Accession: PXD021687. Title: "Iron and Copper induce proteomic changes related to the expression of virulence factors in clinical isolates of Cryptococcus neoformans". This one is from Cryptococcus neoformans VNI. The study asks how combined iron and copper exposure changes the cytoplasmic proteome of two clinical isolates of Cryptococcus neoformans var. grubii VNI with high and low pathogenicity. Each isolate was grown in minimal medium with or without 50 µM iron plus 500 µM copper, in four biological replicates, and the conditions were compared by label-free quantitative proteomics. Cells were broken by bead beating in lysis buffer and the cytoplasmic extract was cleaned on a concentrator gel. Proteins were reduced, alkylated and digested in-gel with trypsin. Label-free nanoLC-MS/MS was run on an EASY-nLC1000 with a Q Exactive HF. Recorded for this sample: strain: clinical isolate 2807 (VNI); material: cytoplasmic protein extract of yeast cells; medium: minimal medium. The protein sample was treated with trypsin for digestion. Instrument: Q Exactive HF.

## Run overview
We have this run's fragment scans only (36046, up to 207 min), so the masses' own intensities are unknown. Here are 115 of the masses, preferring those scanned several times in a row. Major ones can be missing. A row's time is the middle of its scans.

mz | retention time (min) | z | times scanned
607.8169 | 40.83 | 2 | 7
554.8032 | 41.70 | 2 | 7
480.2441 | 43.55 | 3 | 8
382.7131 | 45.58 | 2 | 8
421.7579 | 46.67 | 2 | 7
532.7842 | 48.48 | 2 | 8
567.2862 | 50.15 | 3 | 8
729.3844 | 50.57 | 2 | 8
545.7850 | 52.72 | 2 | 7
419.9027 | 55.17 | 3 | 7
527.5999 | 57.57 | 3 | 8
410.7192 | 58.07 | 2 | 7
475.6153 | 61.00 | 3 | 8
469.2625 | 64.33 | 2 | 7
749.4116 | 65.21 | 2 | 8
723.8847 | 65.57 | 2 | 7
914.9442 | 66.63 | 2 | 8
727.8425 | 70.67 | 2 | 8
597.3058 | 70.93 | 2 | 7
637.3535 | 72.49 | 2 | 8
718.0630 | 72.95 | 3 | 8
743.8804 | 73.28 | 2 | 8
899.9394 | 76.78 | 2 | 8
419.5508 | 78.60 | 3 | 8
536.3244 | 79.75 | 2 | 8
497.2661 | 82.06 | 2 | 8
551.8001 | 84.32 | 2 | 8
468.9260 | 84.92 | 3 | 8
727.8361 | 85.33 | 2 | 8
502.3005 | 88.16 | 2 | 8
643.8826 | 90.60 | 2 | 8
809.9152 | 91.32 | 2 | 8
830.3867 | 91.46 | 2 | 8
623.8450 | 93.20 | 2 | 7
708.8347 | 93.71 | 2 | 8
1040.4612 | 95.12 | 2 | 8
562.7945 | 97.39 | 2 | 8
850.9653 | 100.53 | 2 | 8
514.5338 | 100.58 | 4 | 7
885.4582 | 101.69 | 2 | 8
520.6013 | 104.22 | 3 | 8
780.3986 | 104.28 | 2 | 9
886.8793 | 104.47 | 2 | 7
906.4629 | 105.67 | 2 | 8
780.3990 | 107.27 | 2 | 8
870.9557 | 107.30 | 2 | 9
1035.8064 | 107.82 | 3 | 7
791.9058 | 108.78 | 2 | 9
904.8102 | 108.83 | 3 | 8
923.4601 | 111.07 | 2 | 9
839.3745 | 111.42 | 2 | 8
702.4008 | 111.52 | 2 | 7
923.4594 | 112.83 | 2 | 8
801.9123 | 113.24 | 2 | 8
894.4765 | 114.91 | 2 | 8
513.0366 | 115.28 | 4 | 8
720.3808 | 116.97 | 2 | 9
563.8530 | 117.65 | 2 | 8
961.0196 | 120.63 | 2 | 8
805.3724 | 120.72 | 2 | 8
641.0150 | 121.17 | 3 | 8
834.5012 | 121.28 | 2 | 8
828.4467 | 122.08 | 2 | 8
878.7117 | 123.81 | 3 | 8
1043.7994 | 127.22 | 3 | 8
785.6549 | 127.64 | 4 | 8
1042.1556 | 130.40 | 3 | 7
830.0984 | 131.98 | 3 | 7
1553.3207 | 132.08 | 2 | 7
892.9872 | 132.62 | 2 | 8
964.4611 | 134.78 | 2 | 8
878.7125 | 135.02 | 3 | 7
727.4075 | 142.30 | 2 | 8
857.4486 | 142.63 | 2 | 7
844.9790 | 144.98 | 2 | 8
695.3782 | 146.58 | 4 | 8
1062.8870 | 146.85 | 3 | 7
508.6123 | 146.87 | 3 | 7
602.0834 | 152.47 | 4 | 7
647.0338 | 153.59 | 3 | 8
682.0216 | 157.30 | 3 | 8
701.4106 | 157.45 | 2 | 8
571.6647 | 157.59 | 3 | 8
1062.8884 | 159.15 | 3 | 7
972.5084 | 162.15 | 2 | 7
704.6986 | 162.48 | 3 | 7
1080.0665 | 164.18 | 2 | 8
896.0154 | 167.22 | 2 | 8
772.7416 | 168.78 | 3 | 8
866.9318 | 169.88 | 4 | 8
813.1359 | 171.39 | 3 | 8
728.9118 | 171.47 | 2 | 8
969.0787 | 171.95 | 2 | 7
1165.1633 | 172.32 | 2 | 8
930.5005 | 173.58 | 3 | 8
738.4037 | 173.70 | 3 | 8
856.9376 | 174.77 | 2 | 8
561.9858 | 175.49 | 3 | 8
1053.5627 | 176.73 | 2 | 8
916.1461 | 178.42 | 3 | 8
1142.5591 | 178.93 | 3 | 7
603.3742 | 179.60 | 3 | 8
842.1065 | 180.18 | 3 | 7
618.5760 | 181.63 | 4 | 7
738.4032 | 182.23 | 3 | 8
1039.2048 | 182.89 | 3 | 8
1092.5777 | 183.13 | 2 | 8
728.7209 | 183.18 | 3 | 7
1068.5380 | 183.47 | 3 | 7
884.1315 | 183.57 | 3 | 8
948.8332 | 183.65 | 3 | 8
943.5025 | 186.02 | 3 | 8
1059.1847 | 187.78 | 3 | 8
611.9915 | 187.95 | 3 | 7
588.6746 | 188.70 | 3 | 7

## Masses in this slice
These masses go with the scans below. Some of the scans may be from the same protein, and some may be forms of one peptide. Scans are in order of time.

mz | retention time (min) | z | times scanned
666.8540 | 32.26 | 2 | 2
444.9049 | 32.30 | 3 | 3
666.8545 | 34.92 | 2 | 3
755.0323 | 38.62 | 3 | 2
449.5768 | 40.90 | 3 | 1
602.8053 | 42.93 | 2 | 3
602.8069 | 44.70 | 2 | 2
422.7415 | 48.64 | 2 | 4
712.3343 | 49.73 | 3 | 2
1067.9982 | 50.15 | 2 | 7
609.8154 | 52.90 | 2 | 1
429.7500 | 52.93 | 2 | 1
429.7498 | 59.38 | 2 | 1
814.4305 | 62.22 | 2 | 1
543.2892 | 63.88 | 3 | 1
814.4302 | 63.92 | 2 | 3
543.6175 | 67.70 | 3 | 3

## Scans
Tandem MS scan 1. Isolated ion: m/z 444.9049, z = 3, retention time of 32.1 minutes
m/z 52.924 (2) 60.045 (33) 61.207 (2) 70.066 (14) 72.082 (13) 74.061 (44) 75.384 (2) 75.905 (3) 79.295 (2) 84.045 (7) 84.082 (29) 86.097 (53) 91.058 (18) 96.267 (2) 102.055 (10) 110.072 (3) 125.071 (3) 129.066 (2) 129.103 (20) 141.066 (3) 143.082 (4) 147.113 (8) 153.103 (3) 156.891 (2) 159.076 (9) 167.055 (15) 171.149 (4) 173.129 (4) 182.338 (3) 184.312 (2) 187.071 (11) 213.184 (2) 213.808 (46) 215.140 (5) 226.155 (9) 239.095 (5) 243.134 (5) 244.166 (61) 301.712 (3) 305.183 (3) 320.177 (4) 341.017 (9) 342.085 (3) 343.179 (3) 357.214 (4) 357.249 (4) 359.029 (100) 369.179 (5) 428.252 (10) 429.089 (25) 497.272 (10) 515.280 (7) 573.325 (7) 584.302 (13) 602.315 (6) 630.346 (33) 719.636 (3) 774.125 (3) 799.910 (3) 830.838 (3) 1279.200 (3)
Peptide candidates:
* KLDASSTGESIPK, almost certain, 99%
Source protein: Transaldolase (CNAG_01984, J9VV89)
Fragment matches:
mz,ion
147.113,y1 +K
74.061,y1++
244.166,y2 +P
357.249,y3 +I
573.325,y5 +ES
630.346,y6 +G
357.214,b3 +KLD
428.252,b4 +A
515.280,b5 +S
602.315,b6 +S
129.103,y1-H2O
226.155,y2-H2O
497.272,b5-H2O
584.302,b6-H2O
343.179,b7-H2O++
60.045,S immonium
70.066,P immonium
84.045,E-H2O immonium
84.082,K-NH3 immonium
86.097,L/I immonium
102.055,E immonium

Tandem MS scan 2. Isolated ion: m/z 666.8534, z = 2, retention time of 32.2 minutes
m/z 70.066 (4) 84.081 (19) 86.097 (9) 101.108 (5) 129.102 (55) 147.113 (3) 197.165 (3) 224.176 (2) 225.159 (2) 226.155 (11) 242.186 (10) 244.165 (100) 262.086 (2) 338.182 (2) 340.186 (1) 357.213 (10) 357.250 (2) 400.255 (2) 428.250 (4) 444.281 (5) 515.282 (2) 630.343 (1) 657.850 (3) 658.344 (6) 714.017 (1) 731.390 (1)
The same neutral mass as scan 1, in a different charge state and at about the same time. Recurring here: scan 1's b3, b4, b5, y1, y2, y3 and y6.
Peptide candidates:
* KLDASSTGESIPK, almost certain, 99%
Source protein: Transaldolase (CNAG_01984, J9VV89)
Fragment matches:
mz,ion
147.113,y1 +K
244.165,y2 +P
357.250,y3 +I
444.281,y4 +S
630.343,y6 +GE
731.390,y7 +T
242.186,b2 +KL
357.213,b3 +D
428.250,b4 +A
515.282,b5 +S
129.102,y1-H2O
226.155,y2-H2O
224.176,b2-H2O
225.159,b2-NH3
340.186,b3-NH3
101.108,a1
400.255,a4
657.850,prec-H2O++
658.344,prec-NH3++
70.066,P immonium
84.081,K-NH3 immonium
86.097,L/I immonium

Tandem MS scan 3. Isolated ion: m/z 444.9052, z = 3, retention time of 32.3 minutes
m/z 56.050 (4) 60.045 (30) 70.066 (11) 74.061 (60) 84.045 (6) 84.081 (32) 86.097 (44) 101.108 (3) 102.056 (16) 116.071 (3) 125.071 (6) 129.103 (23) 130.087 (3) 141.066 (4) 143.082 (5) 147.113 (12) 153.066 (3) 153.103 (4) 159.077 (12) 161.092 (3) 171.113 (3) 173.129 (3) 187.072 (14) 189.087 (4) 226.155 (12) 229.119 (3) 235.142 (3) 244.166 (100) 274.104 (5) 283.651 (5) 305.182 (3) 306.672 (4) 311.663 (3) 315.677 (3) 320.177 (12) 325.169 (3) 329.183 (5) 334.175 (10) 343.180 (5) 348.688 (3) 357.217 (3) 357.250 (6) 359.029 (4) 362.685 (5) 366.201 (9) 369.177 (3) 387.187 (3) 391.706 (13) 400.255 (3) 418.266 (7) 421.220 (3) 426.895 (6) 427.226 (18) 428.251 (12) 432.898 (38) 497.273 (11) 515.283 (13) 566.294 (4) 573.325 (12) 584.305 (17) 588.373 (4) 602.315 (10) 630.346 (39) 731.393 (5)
Same precursor as scan 1 and at about the same time. Recurring here: that scan's b5, b6, y1, y1++, y2, y3, y5 and y6.
Peptide candidates:
* KLDASSTGESIPK, almost certain, 99%
Source protein: Transaldolase (CNAG_01984, J9VV89)
Fragment matches:
mz,ion
147.113,y1 +K
74.061,y1++
244.166,y2 +P
357.250,y3 +I
573.325,y5 +ES
630.346,y6 +G
315.677,y6++
731.393,y7 +T
366.201,y7++
357.217,b3 +KLD
428.251,b4 +A
515.283,b5 +S
602.315,b6 +S
129.103,y1-H2O
130.087,y1-NH3
226.155,y2-H2O
306.672,y6-H2O++
497.273,b5-H2O
584.305,b6-H2O
343.180,b7-H2O++
101.108,a1
400.255,a4
141.066,internal AS-H2O
159.077,internal AS
161.092,internal ST-CO
187.072,internal DA
189.087,internal ST
229.119,internal LD
274.104,internal DAS
387.187,internal LDAS
60.045,S immonium
70.066,P immonium
84.045,E-H2O immonium
84.081,K-NH3 immonium
86.097,L/I immonium
102.056,E immonium

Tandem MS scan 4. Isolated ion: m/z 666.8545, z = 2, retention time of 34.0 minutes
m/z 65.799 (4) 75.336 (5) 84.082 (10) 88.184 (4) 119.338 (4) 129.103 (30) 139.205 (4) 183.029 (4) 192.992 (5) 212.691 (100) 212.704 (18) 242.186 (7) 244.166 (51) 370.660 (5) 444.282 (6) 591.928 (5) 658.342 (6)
Same precursor as scan 2, but 2 min later. Recurring here: that scan's b2, y2 and y4.
Peptide candidates:
* KLDASSTGESIPK, highly likely, 90%
Source protein: Transaldolase (CNAG_01984, J9VV89)
Fragment matches:
mz,ion
244.166,y2 +PK
444.282,y4 +SI
242.186,b2 +KL
129.103,y1-H2O
658.342,prec-NH3++
84.082,K-NH3 immonium

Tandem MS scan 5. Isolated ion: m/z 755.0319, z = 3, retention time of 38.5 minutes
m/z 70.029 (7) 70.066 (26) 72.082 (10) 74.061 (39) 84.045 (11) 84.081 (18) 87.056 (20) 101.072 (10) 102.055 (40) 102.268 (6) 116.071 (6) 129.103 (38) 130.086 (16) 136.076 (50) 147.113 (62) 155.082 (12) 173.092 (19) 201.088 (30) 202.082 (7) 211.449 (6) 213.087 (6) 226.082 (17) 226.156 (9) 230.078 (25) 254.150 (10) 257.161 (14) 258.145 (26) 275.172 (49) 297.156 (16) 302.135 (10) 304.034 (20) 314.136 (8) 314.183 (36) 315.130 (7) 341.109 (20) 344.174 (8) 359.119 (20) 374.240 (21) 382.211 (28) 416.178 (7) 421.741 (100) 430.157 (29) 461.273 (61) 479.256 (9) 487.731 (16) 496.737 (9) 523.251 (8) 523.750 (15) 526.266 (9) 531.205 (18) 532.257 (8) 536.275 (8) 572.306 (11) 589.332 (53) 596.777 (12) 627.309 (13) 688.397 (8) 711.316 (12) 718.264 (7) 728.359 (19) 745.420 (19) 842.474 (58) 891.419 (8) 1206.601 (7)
Peptide candidates:
* KANPDTTYTAENDPGVQSVQK, almost certain, 99%
Source protein: Transaldolase (CNAG_01984, J9VV89)
Fragment matches:
mz,ion
147.113,y1 +K
74.061,y1++
275.172,y2 +Q
374.240,y3 +V
461.273,y4 +S
589.332,y5 +Q
688.397,y6 +V
745.420,y7 +G
842.474,y8 +P
421.741,y8++
479.256,y9++ +D
536.275,y10++ +N
314.183,b3 +KAN
526.266,b5 +PD
627.309,b6 +T
728.359,b7 +T
891.419,b8 +Y
496.737,b9++ +T
532.257,b10++ +A
596.777,b11++ +E
711.316,b13++ +ND
129.103,y1-H2O
130.086,y1-NH3
257.161,y2-H2O
258.145,y2-NH3
572.306,y5-NH3
297.156,b3-NH3
487.731,b9-H2O++
523.251,b10-H2O++
523.750,b10-NH3++
155.082,internal PG
173.092,internal TA
201.088,internal AE
202.082,internal ND-CO
213.087,internal PD
230.078,internal ND
254.150,internal PGV
302.135,internal TAE
314.136,internal PDT
315.130,internal AEN
341.109,internal END-H2O
359.119,internal END
382.211,internal PGVQ
416.178,internal TAEN
430.157,internal AEND
70.066,P immonium
72.082,V immonium
84.045,E-H2O immonium
84.081,K-NH3 immonium
87.056,N immonium
101.072,Q immonium
102.055,E immonium
136.076,Y immonium

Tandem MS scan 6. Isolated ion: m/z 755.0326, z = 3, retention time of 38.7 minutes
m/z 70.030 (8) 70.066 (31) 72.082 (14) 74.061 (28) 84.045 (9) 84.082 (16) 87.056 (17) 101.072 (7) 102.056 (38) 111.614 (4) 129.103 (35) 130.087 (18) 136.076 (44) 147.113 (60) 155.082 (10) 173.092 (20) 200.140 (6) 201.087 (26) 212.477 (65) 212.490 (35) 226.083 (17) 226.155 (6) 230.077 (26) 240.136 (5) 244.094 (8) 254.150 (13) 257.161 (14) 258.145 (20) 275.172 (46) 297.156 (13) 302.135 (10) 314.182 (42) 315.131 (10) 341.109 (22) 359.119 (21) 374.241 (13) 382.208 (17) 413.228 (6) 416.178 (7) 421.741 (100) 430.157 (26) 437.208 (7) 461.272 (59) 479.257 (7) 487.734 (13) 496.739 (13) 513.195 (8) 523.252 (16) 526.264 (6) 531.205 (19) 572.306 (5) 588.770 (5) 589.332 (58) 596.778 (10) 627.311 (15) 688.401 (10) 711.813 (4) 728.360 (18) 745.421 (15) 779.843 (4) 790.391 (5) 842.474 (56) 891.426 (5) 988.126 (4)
The same precursor as scan 5 and at about the same time. Shared peaks include scan 5's y3, y4, y5, y6, y7, y8, y8++ and y9++.
Peptide candidates:
* KANPDTTYTAENDPGVQSVQK, almost certain, 99%
Source protein: Transaldolase (CNAG_01984, J9VV89)
Fragment matches:
mz,ion
147.113,y1 +K
74.061,y1++
275.172,y2 +Q
374.241,y3 +V
461.272,y4 +S
589.332,y5 +Q
688.401,y6 +V
745.421,y7 +G
842.474,y8 +P
421.741,y8++
479.257,y9++ +D
200.140,b2 +KA
314.182,b3 +N
526.264,b5 +PD
627.311,b6 +T
728.360,b7 +T
891.426,b8 +Y
496.739,b9++ +T
596.778,b11++ +AE
129.103,y1-H2O
130.087,y1-NH3
257.161,y2-H2O
258.145,y2-NH3
572.306,y5-NH3
413.228,y8-NH3++
297.156,b3-NH3
437.208,b8-H2O++
487.734,b9-H2O++
523.252,b10-H2O++
779.843,b15-NH3++
155.082,internal PG
173.092,internal TA
201.087,internal AE
226.083,internal EN-H2O
230.077,internal ND
244.094,internal EN
254.150,internal PGV
302.135,internal TAE
315.131,internal AEN
341.109,internal END-H2O
359.119,internal END
382.208,internal PGVQ
416.178,internal TAEN
430.157,internal AEND
70.066,P immonium
72.082,V immonium
84.045,E-H2O immonium
84.082,K-NH3 immonium
87.056,N immonium
101.072,Q immonium
102.056,E immonium
136.076,Y immonium

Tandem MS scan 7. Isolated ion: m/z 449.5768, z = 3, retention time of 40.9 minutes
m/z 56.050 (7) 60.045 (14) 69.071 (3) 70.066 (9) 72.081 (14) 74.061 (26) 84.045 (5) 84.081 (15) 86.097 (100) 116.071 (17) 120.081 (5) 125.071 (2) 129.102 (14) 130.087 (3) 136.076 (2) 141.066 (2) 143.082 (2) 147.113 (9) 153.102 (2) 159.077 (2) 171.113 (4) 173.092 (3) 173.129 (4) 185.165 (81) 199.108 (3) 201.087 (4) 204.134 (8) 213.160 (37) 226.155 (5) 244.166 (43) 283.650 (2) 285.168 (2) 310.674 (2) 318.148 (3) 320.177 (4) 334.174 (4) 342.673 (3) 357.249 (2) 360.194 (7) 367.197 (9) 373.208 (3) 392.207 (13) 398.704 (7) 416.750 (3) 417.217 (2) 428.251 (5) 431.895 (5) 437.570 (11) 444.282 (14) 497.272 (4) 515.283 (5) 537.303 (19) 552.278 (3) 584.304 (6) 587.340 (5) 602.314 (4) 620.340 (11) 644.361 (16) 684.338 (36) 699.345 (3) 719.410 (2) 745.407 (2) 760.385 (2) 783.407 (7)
Compared with scan 3, the neutral mass is about 14.01 Da heavier. Recurring here: scan 3's b4, b5, b6, y1, y1++, y2 and y3. Moved by the same mass, divided by the ion's charge: that scan's y5 to 587.340, y6 to 644.361, y7 to 745.407, y7++ to 373.208.
Peptide candidates:
* KLDASSTGE(+14.02)SIPK, highly likely, 90%
Source protein: Transaldolase (CNAG_01984, J9VV89)
Fragment matches:
mz,ion
147.113,y1 +K
74.061,y1++
244.166,y2 +P
357.249,y3 +I
444.282,y4 +S
587.340,y5 +E(+14.02)
644.361,y6 +G
745.407,y7 +T
373.208,y7++
428.251,b4
515.283,b5 +S
602.314,b6 +S
760.385,b8 +TG
552.278,b11++ +E(+14.02)SI
129.102,y1-H2O
130.087,y1-NH3
226.155,y2-H2O
285.168,y5-H2O++
497.272,b5-H2O
584.304,b6-H2O
60.045,S immonium
70.066,P immonium
84.081,K-NH3 immonium
86.097,L/I immonium

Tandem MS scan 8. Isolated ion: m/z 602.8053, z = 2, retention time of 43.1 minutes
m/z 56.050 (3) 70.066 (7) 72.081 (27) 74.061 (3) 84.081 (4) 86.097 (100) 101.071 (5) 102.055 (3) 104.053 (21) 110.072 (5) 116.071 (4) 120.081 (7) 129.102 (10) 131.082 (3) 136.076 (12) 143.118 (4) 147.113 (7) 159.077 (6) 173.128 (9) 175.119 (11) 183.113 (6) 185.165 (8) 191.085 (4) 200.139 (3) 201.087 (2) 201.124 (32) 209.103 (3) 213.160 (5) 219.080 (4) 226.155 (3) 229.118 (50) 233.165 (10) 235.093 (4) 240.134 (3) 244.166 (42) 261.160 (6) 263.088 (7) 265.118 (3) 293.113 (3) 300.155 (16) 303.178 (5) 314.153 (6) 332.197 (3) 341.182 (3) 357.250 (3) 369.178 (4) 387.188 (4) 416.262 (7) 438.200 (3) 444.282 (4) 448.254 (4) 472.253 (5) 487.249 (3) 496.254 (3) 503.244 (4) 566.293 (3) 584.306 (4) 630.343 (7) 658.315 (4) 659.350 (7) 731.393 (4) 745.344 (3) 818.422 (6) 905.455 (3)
Relative to scan 2, the neutral mass is about 128.10 Da lighter. Recurring here: that scan's y1, y2, y3, y4, y6 and y7. Shifted by that mass: that scan's b3 to 229.118 (b2 here), b4 to 300.155 (b3 here), b5 to 387.188 (b4 here).
Peptide candidates:
* LDASSTGESIPK, almost certain, 99%
Source protein: Transaldolase (CNAG_01984, J9VV89)
Fragment matches:
mz,ion
147.113,y1 +K
244.166,y2 +P
357.250,y3 +I
444.282,y4 +S
630.343,y6 +GE
731.393,y7 +T
818.422,y8 +S
905.455,y9 +S
229.118,b2 +LD
300.155,b3 +A
387.188,b4 +S
129.102,y1-H2O
226.155,y2-H2O
369.178,b4-H2O
201.124,a2
131.082,internal AS-CO
159.077,internal AS
70.066,P immonium
74.061,T immonium
84.081,K-NH3 immonium
86.097,L/I immonium
102.055,E immonium

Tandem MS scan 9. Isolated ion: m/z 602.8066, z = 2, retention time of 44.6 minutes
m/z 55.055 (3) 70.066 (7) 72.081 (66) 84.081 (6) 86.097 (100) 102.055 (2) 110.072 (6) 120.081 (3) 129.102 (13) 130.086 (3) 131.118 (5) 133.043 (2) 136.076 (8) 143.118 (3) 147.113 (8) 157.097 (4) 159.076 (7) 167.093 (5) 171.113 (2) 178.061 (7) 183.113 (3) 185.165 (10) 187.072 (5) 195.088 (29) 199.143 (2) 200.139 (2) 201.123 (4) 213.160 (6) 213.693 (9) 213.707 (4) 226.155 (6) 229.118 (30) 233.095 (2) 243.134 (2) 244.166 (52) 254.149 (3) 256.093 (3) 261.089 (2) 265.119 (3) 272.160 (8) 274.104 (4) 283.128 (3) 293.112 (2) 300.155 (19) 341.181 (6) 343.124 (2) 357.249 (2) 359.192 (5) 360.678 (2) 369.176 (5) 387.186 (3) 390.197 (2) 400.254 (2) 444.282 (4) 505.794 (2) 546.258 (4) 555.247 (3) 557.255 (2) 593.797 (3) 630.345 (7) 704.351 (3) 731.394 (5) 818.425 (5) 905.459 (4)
The same precursor as scan 8. Shared peaks include scan 8's y1, y2, y3, y4, y6, y7, y8 and y9.
Peptide candidates:
* LDASSTGESIPK, almost certain, 99%
Source protein: Transaldolase (CNAG_01984, J9VV89)
Fragment matches:
mz,ion
147.113,y1 +K
244.166,y2 +P
357.249,y3 +I
444.282,y4 +S
630.345,y6 +GE
731.394,y7 +T
818.425,y8 +S
905.459,y9 +S
546.258,y11++ +DA
229.118,b2 +LD
300.155,b3 +A
387.186,b4 +S
129.102,y1-H2O
130.086,y1-NH3
226.155,y2-H2O
369.176,b4-H2O
557.255,b6-H2O
201.123,a2
272.160,a3
359.192,a4
593.797,prec-H2O++
159.076,internal AS
187.072,internal DA
256.093,internal DAS-H2O
274.104,internal DAS
70.066,P immonium
84.081,K-NH3 immonium
86.097,L/I immonium
102.055,E immonium

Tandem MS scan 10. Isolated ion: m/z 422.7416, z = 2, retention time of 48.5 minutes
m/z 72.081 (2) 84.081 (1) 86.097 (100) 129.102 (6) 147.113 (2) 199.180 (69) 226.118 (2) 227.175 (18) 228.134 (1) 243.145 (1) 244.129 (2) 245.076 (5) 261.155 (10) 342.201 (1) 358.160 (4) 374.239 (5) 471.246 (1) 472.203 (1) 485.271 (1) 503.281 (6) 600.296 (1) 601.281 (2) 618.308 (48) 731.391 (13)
Peptide candidates:
* LLDELNK, almost certain, 98%
Source protein: Transaldolase (CNAG_01984, J9VV89)
Fragment matches:
mz,ion
147.113,y1 +K
261.155,y2 +N
374.239,y3 +L
503.281,y4 +E
618.308,y5 +D
731.391,y6 +L
227.175,b2 +LL
342.201,b3 +D
471.246,b4 +E
129.102,y1-H2O
243.145,y2-H2O
244.129,y2-NH3
485.271,y4-H2O
600.296,y5-H2O
601.281,y5-NH3
199.180,a2
228.134,internal LN
245.076,internal DE
358.160,internal LDE
472.203,internal DELN
84.081,K-NH3 immonium
86.097,L/I immonium

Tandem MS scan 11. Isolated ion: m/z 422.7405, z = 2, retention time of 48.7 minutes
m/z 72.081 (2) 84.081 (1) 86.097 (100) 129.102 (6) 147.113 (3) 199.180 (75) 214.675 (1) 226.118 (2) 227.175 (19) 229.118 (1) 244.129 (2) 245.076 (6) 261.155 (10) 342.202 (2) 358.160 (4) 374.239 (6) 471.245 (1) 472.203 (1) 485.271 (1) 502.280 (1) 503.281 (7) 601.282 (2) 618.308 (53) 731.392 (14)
Same precursor as scan 10 and at about the same time. Shared peaks include that scan's b3, b4, y1, y2, y3, y4, y5 and y6.
Peptide candidates:
* LLDELNK, almost certain, 98%
Source protein: Transaldolase (CNAG_01984, J9VV89)
Fragment matches:
mz,ion
147.113,y1 +K
261.155,y2 +N
374.239,y3 +L
503.281,y4 +E
618.308,y5 +D
731.392,y6 +L
227.175,b2 +LL
342.202,b3 +D
471.245,b4 +E
129.102,y1-H2O
244.129,y2-NH3
485.271,y4-H2O
601.282,y5-NH3
199.180,a2
229.118,internal LD
245.076,internal DE
358.160,internal LDE
472.203,internal DELN
84.081,K-NH3 immonium
86.097,L/I immonium

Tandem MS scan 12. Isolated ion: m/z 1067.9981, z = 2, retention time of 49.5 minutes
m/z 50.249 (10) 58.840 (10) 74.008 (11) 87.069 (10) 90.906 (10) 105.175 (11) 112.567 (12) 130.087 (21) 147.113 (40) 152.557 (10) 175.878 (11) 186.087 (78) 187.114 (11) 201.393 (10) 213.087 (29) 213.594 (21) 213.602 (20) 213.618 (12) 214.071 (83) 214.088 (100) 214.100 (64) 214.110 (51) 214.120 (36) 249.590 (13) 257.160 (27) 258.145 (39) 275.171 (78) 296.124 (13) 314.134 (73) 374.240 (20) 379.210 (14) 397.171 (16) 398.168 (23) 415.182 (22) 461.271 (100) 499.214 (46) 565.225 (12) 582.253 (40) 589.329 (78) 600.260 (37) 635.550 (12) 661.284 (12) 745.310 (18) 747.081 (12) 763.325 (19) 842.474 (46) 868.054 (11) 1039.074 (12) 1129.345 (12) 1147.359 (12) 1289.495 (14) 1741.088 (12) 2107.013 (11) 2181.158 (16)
Against scan 5, the neutral mass is about 128.09 Da lighter. Shared peaks include that scan's y1, y2, y3, y4, y5 and y8. Moved by the same mass: scan 5's b3 to 186.087 (b2 here), b5 to 398.168 (b4 here), b6 to 499.214 (b5 here), b7 to 600.260 (b6 here), b8 to 763.325 (b7 here).
Peptide candidates:
* ANPDTTYTAENDPGVQSVQK, almost certain, 99%
Source protein: Transaldolase (CNAG_01984, J9VV89)
Fragment matches:
mz,ion
147.113,y1 +K
275.171,y2 +Q
374.240,y3 +V
461.271,y4 +S
589.329,y5 +Q
842.474,y8 +PGV
186.087,b2 +AN
398.168,b4 +PD
499.214,b5 +T
600.260,b6 +T
763.325,b7 +Y
130.087,y1-NH3
257.160,y2-H2O
258.145,y2-NH3
582.253,b6-H2O
745.310,b7-H2O
213.087,internal PD
296.124,internal PDT-H2O
314.134,internal PDT
415.182,internal PDTT

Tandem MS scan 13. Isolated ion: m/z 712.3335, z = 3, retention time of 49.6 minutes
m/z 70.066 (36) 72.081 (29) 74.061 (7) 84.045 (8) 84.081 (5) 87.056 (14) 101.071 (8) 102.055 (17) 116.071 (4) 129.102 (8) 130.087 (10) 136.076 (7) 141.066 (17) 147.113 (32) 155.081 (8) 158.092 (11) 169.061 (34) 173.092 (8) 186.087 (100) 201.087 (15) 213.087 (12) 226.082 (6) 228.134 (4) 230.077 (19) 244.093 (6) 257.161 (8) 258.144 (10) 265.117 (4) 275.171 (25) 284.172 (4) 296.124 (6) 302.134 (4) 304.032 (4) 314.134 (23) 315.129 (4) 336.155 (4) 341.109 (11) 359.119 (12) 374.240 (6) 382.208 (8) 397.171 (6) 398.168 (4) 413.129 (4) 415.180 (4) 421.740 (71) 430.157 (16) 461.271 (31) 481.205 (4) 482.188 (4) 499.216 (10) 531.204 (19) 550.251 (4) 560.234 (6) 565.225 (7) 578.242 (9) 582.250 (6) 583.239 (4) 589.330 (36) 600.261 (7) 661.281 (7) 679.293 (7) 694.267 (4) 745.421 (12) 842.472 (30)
Same neutral mass as scan 12, at another charge and at about the same time. Recurring here: scan 12's b5, b6, y1, y2, y3, y4, y5 and y8.
Peptide candidates:
* ANPDTTYTAENDPGVQSVQK, almost certain, 99%
Source protein: Transaldolase (CNAG_01984, J9VV89)
Fragment matches:
mz,ion
147.113,y1 +K
74.061,y1++
275.171,y2 +Q
374.240,y3 +V
461.271,y4 +S
589.330,y5 +Q
745.421,y7 +GV
842.472,y8 +P
421.740,y8++
186.087,b2 +AN
398.168,b4 +PD
499.216,b5 +T
600.261,b6 +T
129.102,y1-H2O
130.087,y1-NH3
257.161,y2-H2O
258.144,y2-NH3
169.061,b2-NH3
481.205,b5-H2O
482.188,b5-NH3
582.250,b6-H2O
583.239,b6-NH3
158.092,a2
155.081,internal PG
173.092,internal TA
201.087,internal AE
213.087,internal PD
226.082,internal EN-H2O
228.134,internal VQ
230.077,internal ND
244.093,internal EN
265.117,internal TY
296.124,internal PDT-H2O
302.134,internal TAE
314.134,internal PDT
315.129,internal AEN
336.155,internal YTA
341.109,internal END-H2O
359.119,internal END
382.208,internal PGVQ
415.180,internal PDTT
430.157,internal AEND
578.242,internal PDTTY
679.293,internal PDTTYT
70.066,P immonium
72.081,V immonium
84.045,E-H2O immonium
84.081,K-NH3 immonium
87.056,N immonium
101.071,Q immonium
102.055,E immonium
136.076,Y immonium

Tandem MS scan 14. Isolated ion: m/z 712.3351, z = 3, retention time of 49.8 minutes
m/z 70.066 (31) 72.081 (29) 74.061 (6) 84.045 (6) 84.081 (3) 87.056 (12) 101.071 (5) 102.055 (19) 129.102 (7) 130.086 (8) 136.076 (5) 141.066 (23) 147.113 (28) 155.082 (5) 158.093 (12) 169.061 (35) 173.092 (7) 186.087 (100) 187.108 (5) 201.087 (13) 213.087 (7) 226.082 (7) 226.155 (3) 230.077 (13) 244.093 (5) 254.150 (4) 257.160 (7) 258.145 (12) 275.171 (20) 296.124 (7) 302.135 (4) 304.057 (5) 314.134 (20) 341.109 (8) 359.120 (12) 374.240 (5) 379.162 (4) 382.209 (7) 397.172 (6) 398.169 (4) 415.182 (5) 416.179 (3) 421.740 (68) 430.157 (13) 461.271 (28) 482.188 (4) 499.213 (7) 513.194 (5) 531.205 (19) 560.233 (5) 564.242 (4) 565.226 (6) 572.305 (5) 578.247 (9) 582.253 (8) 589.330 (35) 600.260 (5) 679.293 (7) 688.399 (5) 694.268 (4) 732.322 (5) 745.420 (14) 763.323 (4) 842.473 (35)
The same neutral mass as scan 12, in a different charge state and at about the same time. The peaks in common include scan 12's b6, b7, y1, y2, y3, y4, y5 and y8.
Peptide candidates:
* ANPDTTYTAENDPGVQSVQK, almost certain, 99%
Source protein: Transaldolase (CNAG_01984, J9VV89)
Fragment matches:
mz,ion
147.113,y1 +K
74.061,y1++
275.171,y2 +Q
374.240,y3 +V
461.271,y4 +S
589.330,y5 +Q
688.399,y6 +V
745.420,y7 +G
842.473,y8 +P
421.740,y8++
186.087,b2 +AN
398.169,b4 +PD
499.213,b5 +T
600.260,b6 +T
763.323,b7 +Y
129.102,y1-H2O
130.086,y1-NH3
257.160,y2-H2O
258.145,y2-NH3
572.305,y5-NH3
169.061,b2-NH3
482.188,b5-NH3
582.253,b6-H2O
158.093,a2
155.082,internal PG
173.092,internal TA
187.108,internal SV
201.087,internal AE
213.087,internal PD
226.082,internal EN-H2O
230.077,internal ND
244.093,internal EN
254.150,internal PGV
296.124,internal PDT-H2O
302.135,internal TAE
314.134,internal PDT
341.109,internal END-H2O
359.120,internal END
382.209,internal PGVQ
415.182,internal PDTT
416.179,internal TAEN
430.157,internal AEND
578.247,internal PDTTY
679.293,internal PDTTYT
70.066,P immonium
72.081,V immonium
84.045,E-H2O immonium
84.081,K-NH3 immonium
87.056,N immonium
101.071,Q immonium
102.055,E immonium
136.076,Y immonium

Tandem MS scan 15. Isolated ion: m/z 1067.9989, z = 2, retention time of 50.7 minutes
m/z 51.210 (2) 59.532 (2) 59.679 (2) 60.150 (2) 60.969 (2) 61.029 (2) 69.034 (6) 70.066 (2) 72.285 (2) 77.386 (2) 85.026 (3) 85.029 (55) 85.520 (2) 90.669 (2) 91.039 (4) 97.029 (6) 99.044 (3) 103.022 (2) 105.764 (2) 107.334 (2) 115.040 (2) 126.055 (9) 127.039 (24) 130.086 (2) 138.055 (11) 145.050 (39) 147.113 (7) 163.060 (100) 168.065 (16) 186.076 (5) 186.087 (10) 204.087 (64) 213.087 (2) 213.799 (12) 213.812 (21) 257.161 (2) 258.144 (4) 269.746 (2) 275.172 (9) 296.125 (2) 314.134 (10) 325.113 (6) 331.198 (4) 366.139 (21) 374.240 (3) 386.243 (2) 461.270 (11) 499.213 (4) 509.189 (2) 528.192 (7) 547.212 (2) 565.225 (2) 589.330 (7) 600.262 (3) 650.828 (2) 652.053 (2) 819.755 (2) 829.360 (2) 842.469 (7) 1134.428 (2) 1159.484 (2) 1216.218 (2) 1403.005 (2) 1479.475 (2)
Same neutral mass as scan 14, in a different charge state. Shared peaks include that scan's b5, b6, y1, y2, y3, y4, y5 and y8.
Peptide candidates:
* ANPDTTYTAENDPGVQSVQK, highly likely, 90%
Source protein: Transaldolase (CNAG_01984, J9VV89)
Fragment matches:
mz,ion
147.113,y1 +K
275.172,y2 +Q
374.240,y3 +V
461.270,y4 +S
589.330,y5 +Q
842.469,y8 +PGV
186.087,b2 +AN
499.213,b5 +PDT
600.262,b6 +T
130.086,y1-NH3
257.161,y2-H2O
258.144,y2-NH3
70.066,P immonium

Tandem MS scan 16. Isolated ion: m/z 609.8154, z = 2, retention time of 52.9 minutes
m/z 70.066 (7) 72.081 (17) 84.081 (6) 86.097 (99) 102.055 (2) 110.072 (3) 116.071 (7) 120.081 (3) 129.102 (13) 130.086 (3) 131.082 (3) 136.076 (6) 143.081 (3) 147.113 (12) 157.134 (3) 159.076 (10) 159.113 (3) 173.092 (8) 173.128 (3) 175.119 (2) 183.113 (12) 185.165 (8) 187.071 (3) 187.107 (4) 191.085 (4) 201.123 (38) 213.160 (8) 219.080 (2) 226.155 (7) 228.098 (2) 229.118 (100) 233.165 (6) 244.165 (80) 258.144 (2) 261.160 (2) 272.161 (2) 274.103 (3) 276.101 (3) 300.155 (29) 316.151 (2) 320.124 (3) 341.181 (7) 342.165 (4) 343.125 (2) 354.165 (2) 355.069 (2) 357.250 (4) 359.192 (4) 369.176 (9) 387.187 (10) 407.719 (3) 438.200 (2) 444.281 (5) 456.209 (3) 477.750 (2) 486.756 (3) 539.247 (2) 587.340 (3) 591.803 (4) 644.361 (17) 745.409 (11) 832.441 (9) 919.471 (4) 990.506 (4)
Relative to scan 9, this peptide measures about 14.02 Da heavier. The peaks in common include that scan's b2, b3, b4, y1, y2, y3 and y4. Shifted by that mass: scan 9's y6 to 644.361, y7 to 745.409, y8 to 832.441, y9 to 919.471.
Peptide candidates:
* LDASSTGE(+14.02)SIPK, highly likely, 90%
Source protein: Transaldolase (CNAG_01984, J9VV89)
Fragment matches:
mz,ion
147.113,y1 +K
244.165,y2 +P
357.250,y3 +I
444.281,y4 +S
587.340,y5 +E(+14.02)
644.361,y6 +G
745.409,y7 +T
832.441,y8 +S
919.471,y9 +S
990.506,y10 +A
229.118,b2 +LD
300.155,b3 +A
387.187,b4 +S
129.102,y1-H2O
130.086,y1-NH3
226.155,y2-H2O
407.719,y8-H2O++
486.756,y10-H2O++
369.176,b4-H2O
456.209,b5-H2O
201.123,a2
272.161,a3
359.192,a4
131.082,internal AS-CO
159.076,internal AS
187.071,internal DA
274.103,internal DAS
70.066,P immonium
84.081,K-NH3 immonium
86.097,L/I immonium

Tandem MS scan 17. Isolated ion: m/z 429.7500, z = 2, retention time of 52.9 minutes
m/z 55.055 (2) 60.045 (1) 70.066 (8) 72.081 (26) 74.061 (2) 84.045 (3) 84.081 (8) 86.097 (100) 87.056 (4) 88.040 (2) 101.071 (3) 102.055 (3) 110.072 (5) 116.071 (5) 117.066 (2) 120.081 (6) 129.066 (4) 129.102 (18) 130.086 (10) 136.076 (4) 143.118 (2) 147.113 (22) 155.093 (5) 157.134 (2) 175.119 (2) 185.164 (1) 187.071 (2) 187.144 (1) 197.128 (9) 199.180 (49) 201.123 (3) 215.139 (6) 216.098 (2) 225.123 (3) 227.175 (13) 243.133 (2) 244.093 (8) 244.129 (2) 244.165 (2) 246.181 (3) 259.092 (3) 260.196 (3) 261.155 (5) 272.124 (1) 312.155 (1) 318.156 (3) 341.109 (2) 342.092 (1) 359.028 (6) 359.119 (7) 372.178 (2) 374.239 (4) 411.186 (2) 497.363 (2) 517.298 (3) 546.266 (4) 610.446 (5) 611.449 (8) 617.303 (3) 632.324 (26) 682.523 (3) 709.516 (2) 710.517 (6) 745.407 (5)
Relative to scan 10, the neutral mass is about 14.02 Da heavier. The peaks in common include scan 10's b2, y1, y2 and y3. Shifted by that mass: scan 10's y4 to 517.298, y5 to 632.324, y6 to 745.407.
Peptide candidates:
* LLDE(+14.02)LNK, highly likely, 90%
Source protein: Transaldolase (CNAG_01984, J9VV89)
Fragment matches:
mz,ion
147.113,y1 +K
261.155,y2 +N
374.239,y3 +L
517.298,y4 +E(+14.02)
632.324,y5 +D
745.407,y6 +L
227.175,b2 +LL
129.102,y1-H2O
130.086,y1-NH3
244.129,y2-NH3
199.180,a2
259.092,internal DE(+14.02)
372.178,internal LDE(+14.02)
84.081,K-NH3 immonium
86.097,L/I immonium
87.056,N immonium
88.040,D immonium

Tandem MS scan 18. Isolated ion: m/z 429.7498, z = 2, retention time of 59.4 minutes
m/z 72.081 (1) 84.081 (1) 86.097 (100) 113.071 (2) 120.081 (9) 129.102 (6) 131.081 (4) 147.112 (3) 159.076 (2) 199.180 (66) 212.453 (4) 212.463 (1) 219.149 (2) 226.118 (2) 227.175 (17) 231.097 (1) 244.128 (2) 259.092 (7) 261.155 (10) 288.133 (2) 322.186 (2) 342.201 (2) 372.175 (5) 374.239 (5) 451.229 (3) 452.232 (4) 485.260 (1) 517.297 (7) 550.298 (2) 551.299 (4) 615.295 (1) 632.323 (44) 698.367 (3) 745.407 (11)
Same precursor as scan 17, but 6 min later. Shared peaks include scan 17's b2, y1, y2, y3, y4, y5 and y6.
Peptide candidates:
* LLDE(+14.02)LNK, highly likely, 90%
Source protein: Transaldolase (CNAG_01984, J9VV89)
Fragment matches:
mz,ion
147.112,y1 +K
261.155,y2 +N
374.239,y3 +L
517.297,y4 +E(+14.02)
632.323,y5 +D
745.407,y6 +L
227.175,b2 +LL
342.201,b3 +D
485.260,b4 +E(+14.02)
129.102,y1-H2O
244.128,y2-NH3
615.295,y5-NH3
199.180,a2
231.097,internal DE(+14.02)-CO
259.092,internal DE(+14.02)
372.175,internal LDE(+14.02)
84.081,K-NH3 immonium
86.097,L/I immonium

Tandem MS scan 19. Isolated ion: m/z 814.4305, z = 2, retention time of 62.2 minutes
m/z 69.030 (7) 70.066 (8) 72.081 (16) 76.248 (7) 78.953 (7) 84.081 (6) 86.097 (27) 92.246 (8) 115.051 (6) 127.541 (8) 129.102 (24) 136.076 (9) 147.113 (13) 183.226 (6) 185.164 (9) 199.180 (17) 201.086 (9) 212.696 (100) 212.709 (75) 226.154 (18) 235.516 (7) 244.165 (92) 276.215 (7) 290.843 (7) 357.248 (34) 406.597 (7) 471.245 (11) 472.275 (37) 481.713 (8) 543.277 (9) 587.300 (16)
Peptide candidates:
* LLDELNKSQDDLPK, highly likely, 90%
Source protein: Transaldolase (CNAG_01984, J9VV89)
Fragment matches:
mz,ion
147.113,y1 +K
244.165,y2 +P
357.248,y3 +L
472.275,y4 +D
587.300,y5 +D
471.245,b4
129.102,y1-H2O
226.154,y2-H2O
199.180,a2
70.066,P immonium
84.081,K-NH3 immonium
86.097,L/I immonium

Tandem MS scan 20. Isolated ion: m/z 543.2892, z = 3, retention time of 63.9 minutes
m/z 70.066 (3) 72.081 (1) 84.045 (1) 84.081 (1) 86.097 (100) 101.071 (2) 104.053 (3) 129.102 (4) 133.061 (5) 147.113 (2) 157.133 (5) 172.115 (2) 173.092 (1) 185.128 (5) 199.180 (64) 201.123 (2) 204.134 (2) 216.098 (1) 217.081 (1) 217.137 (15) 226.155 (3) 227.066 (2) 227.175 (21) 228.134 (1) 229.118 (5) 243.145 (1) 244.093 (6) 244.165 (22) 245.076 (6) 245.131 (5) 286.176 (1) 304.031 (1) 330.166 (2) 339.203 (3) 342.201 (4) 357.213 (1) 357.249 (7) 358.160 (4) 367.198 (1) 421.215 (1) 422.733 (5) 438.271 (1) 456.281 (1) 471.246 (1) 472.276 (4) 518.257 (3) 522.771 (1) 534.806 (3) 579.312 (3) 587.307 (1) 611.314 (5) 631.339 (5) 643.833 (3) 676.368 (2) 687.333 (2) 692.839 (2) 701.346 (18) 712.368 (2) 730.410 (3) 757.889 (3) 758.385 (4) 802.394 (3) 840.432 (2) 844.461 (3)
Same neutral mass as scan 19, at another charge, but 2 min later. The peaks in common include that scan's b4, y1, y2, y3, y4 and y5.
Peptide candidates:
* LLDELNKSQDDLPK, almost certain, 99%
Source protein: Transaldolase (CNAG_01984, J9VV89)
Fragment matches:
mz,ion
147.113,y1 +K
244.165,y2 +P
357.249,y3 +L
472.276,y4 +D
587.307,y5 +D
802.394,y7 +SQ
522.771,y9++ +NK
579.312,y10++ +L
643.833,y11++ +E
701.346,y12++ +D
757.889,y13++ +L
227.175,b2 +LL
342.201,b3 +D
471.246,b4 +E
129.102,y1-H2O
226.155,y2-H2O
199.180,a2
201.123,internal LD-CO
216.098,internal SQ
217.081,internal DE-CO
227.066,internal DE-H2O
228.134,internal LN
229.118,internal LD
243.145,internal NK
244.093,internal QD
245.076,internal DE
358.160,internal LDE
70.066,P immonium
84.045,E-H2O immonium
84.081,K-NH3 immonium
86.097,L/I immonium
101.071,Q immonium
758.385,y13++ 13C

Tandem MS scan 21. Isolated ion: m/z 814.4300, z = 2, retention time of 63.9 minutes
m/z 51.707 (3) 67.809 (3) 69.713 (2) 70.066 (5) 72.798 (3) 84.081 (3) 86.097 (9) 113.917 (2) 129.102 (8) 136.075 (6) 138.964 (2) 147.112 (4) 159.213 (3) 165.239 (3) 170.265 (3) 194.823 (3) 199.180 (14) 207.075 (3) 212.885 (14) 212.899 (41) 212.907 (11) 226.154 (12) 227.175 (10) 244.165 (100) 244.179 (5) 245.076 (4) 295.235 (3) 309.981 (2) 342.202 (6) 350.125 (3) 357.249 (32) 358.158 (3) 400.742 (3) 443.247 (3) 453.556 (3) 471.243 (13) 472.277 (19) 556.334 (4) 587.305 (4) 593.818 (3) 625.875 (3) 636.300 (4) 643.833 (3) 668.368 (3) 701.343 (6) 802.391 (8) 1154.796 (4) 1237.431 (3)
Same neutral mass as scan 20, at another charge and at about the same time. The peaks in common include scan 20's y1, y2, y3, y4, y5, y7, y11++ and y12++.
Peptide candidates:
* LLDELNKSQDDLPK, almost certain, 99%
Source protein: Transaldolase (CNAG_01984, J9VV89)
Fragment matches:
mz,ion
147.112,y1 +K
244.165,y2 +P
357.249,y3 +L
472.277,y4 +D
587.305,y5 +D
802.391,y7 +SQ
643.833,y11++
701.343,y12++ +D
227.175,b2 +LL
342.202,b3 +D
471.243,b4 +E
636.300,b11++
129.102,y1-H2O
226.154,y2-H2O
199.180,a2
443.247,a4
245.076,internal DE
358.158,internal LDE
70.066,P immonium
84.081,K-NH3 immonium
86.097,L/I immonium

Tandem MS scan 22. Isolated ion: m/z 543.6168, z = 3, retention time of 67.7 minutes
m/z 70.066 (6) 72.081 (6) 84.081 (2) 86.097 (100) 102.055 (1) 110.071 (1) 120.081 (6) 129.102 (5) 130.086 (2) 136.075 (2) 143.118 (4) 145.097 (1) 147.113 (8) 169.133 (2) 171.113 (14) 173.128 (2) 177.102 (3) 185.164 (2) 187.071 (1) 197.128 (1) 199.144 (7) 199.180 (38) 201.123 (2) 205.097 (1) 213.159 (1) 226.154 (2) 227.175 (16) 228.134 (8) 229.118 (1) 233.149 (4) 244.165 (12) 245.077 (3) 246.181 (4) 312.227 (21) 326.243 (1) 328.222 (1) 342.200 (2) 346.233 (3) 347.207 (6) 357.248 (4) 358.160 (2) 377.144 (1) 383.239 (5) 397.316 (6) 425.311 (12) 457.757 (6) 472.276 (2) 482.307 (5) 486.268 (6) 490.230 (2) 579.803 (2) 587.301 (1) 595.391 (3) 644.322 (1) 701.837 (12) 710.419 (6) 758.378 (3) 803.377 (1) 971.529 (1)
Against scan 19, this peptide measures about 0.98 Da heavier. The peaks in common include scan 19's y1, y2, y3, y4 and y5.
Peptide candidates:
* LLDELNKSQ(+0.98)DDLPK, highly likely, 90%
* LLDELN(+0.98)KSQDDLPK, less likely, 10%
The site of the modification is ambiguous.
Source protein: Transaldolase (CNAG_01984, J9VV89)
Fragment matches (top candidate):
mz,ion
147.113,y1 +K
244.165,y2 +P
357.248,y3 +L
472.276,y4 +D
587.301,y5 +D
803.377,y7 +SQ(+0.98)
579.803,y10++ +LNK
644.322,y11++ +E
701.837,y12++ +D
758.378,y13++ +L
227.175,b2 +LL
342.200,b3 +D
129.102,y1-H2O
130.086,y1-NH3
226.154,y2-H2O
199.180,a2
201.123,internal LD-CO
228.134,internal LN
229.118,internal LD
245.077,internal DE
358.160,internal LDE
70.066,P immonium
84.081,K-NH3 immonium
86.097,L/I immonium
102.055,E immonium

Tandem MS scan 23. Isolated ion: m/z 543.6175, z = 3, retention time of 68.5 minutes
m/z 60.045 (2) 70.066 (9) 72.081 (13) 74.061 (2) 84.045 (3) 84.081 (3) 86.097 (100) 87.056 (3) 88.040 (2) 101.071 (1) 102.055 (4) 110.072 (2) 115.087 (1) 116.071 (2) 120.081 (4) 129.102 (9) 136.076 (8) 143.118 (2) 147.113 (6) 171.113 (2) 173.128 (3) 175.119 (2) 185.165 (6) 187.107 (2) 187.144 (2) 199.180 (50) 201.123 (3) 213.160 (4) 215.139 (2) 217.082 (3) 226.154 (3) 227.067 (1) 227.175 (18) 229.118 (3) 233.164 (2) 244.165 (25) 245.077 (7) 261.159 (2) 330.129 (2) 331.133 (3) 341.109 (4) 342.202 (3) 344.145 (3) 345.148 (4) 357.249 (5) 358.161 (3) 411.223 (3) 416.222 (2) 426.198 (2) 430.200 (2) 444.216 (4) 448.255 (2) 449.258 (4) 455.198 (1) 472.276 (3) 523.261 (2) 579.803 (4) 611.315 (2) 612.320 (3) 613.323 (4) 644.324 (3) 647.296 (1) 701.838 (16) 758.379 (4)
The same precursor as scan 22. A modification may sit on another residue here, which would move the fragments between the two sites. The peaks in common include scan 22's y1, y2, y3, y4, y10++, y11++, y12++ and y13++.
Peptide candidates:
* LLDELN(+0.98)KSQDDLPK, more likely than not, 70%
* LLDELNKSQ(+0.98)DDLPK, less likely, 25%
The site of the modification is ambiguous.
Source protein: Transaldolase (CNAG_01984, J9VV89)
Fragment matches (top candidate):
mz,ion
147.113,y1 +K
74.061,y1++
244.165,y2 +P
357.249,y3 +L
472.276,y4 +D
523.261,y9++
579.803,y10++ +L
644.324,y11++ +E
701.838,y12++ +D
758.379,y13++ +L
227.175,b2 +LL
342.202,b3 +D
129.102,y1-H2O
226.154,y2-H2O
199.180,a2
201.123,internal LD-CO
217.082,internal DE-CO
227.067,internal DE-H2O
229.118,internal LD
245.077,internal DE
344.145,internal DDL
358.161,internal LDE
60.045,S immonium
70.066,P immonium
84.045,E-H2O immonium
84.081,K-NH3 immonium
86.097,L/I immonium
88.040,D immonium
101.071,Q immonium
102.055,E immonium

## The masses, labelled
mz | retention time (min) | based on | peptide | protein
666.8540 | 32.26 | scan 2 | KLDASSTGESIPK | Transaldolase (J9VV89)
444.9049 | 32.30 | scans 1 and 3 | KLDASSTGESIPK | Transaldolase (J9VV89)
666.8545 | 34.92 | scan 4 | KLDASSTGESIPK | Transaldolase (J9VV89)
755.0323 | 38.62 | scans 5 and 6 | KANPDTTYTAENDPGVQSVQK | Transaldolase (J9VV89)
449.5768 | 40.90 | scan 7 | KLDASSTGE(+14.02)SIPK | Transaldolase (J9VV89)
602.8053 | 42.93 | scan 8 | LDASSTGESIPK | Transaldolase (J9VV89)
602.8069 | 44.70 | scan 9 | LDASSTGESIPK | Transaldolase (J9VV89)
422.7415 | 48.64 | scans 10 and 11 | LLDELNK | Transaldolase (J9VV89)
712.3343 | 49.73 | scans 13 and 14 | ANPDTTYTAENDPGVQSVQK | Transaldolase (J9VV89)
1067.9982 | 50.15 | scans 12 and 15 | ANPDTTYTAENDPGVQSVQK | Transaldolase (J9VV89)
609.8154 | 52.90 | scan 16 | LDASSTGE(+14.02)SIPK | Transaldolase (J9VV89)
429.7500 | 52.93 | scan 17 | LLDE(+14.02)LNK | Transaldolase (J9VV89)
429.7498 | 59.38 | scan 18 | LLDE(+14.02)LNK | Transaldolase (J9VV89)
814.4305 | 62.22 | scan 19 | LLDELNKSQDDLPK | Transaldolase (J9VV89)
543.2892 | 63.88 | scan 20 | LLDELNKSQDDLPK | Transaldolase (J9VV89)
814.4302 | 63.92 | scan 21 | LLDELNKSQDDLPK | Transaldolase (J9VV89)
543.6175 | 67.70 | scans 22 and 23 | LLDELNKSQ(+0.98)DDLPK (site uncertain) | Transaldolase (J9VV89)

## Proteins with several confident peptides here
- Scans 1, 2, 3, 4, 5, 6, 7, 8, 9, 10, 11, 12, 13, 14, 15, 16, 17, 18, 19, 20, 21, 22 and 23: 6 peptides of Transaldolase (CNAG_01984, J9VV89). These scans cover residues 189-209 and 249-275 of its 323 residues.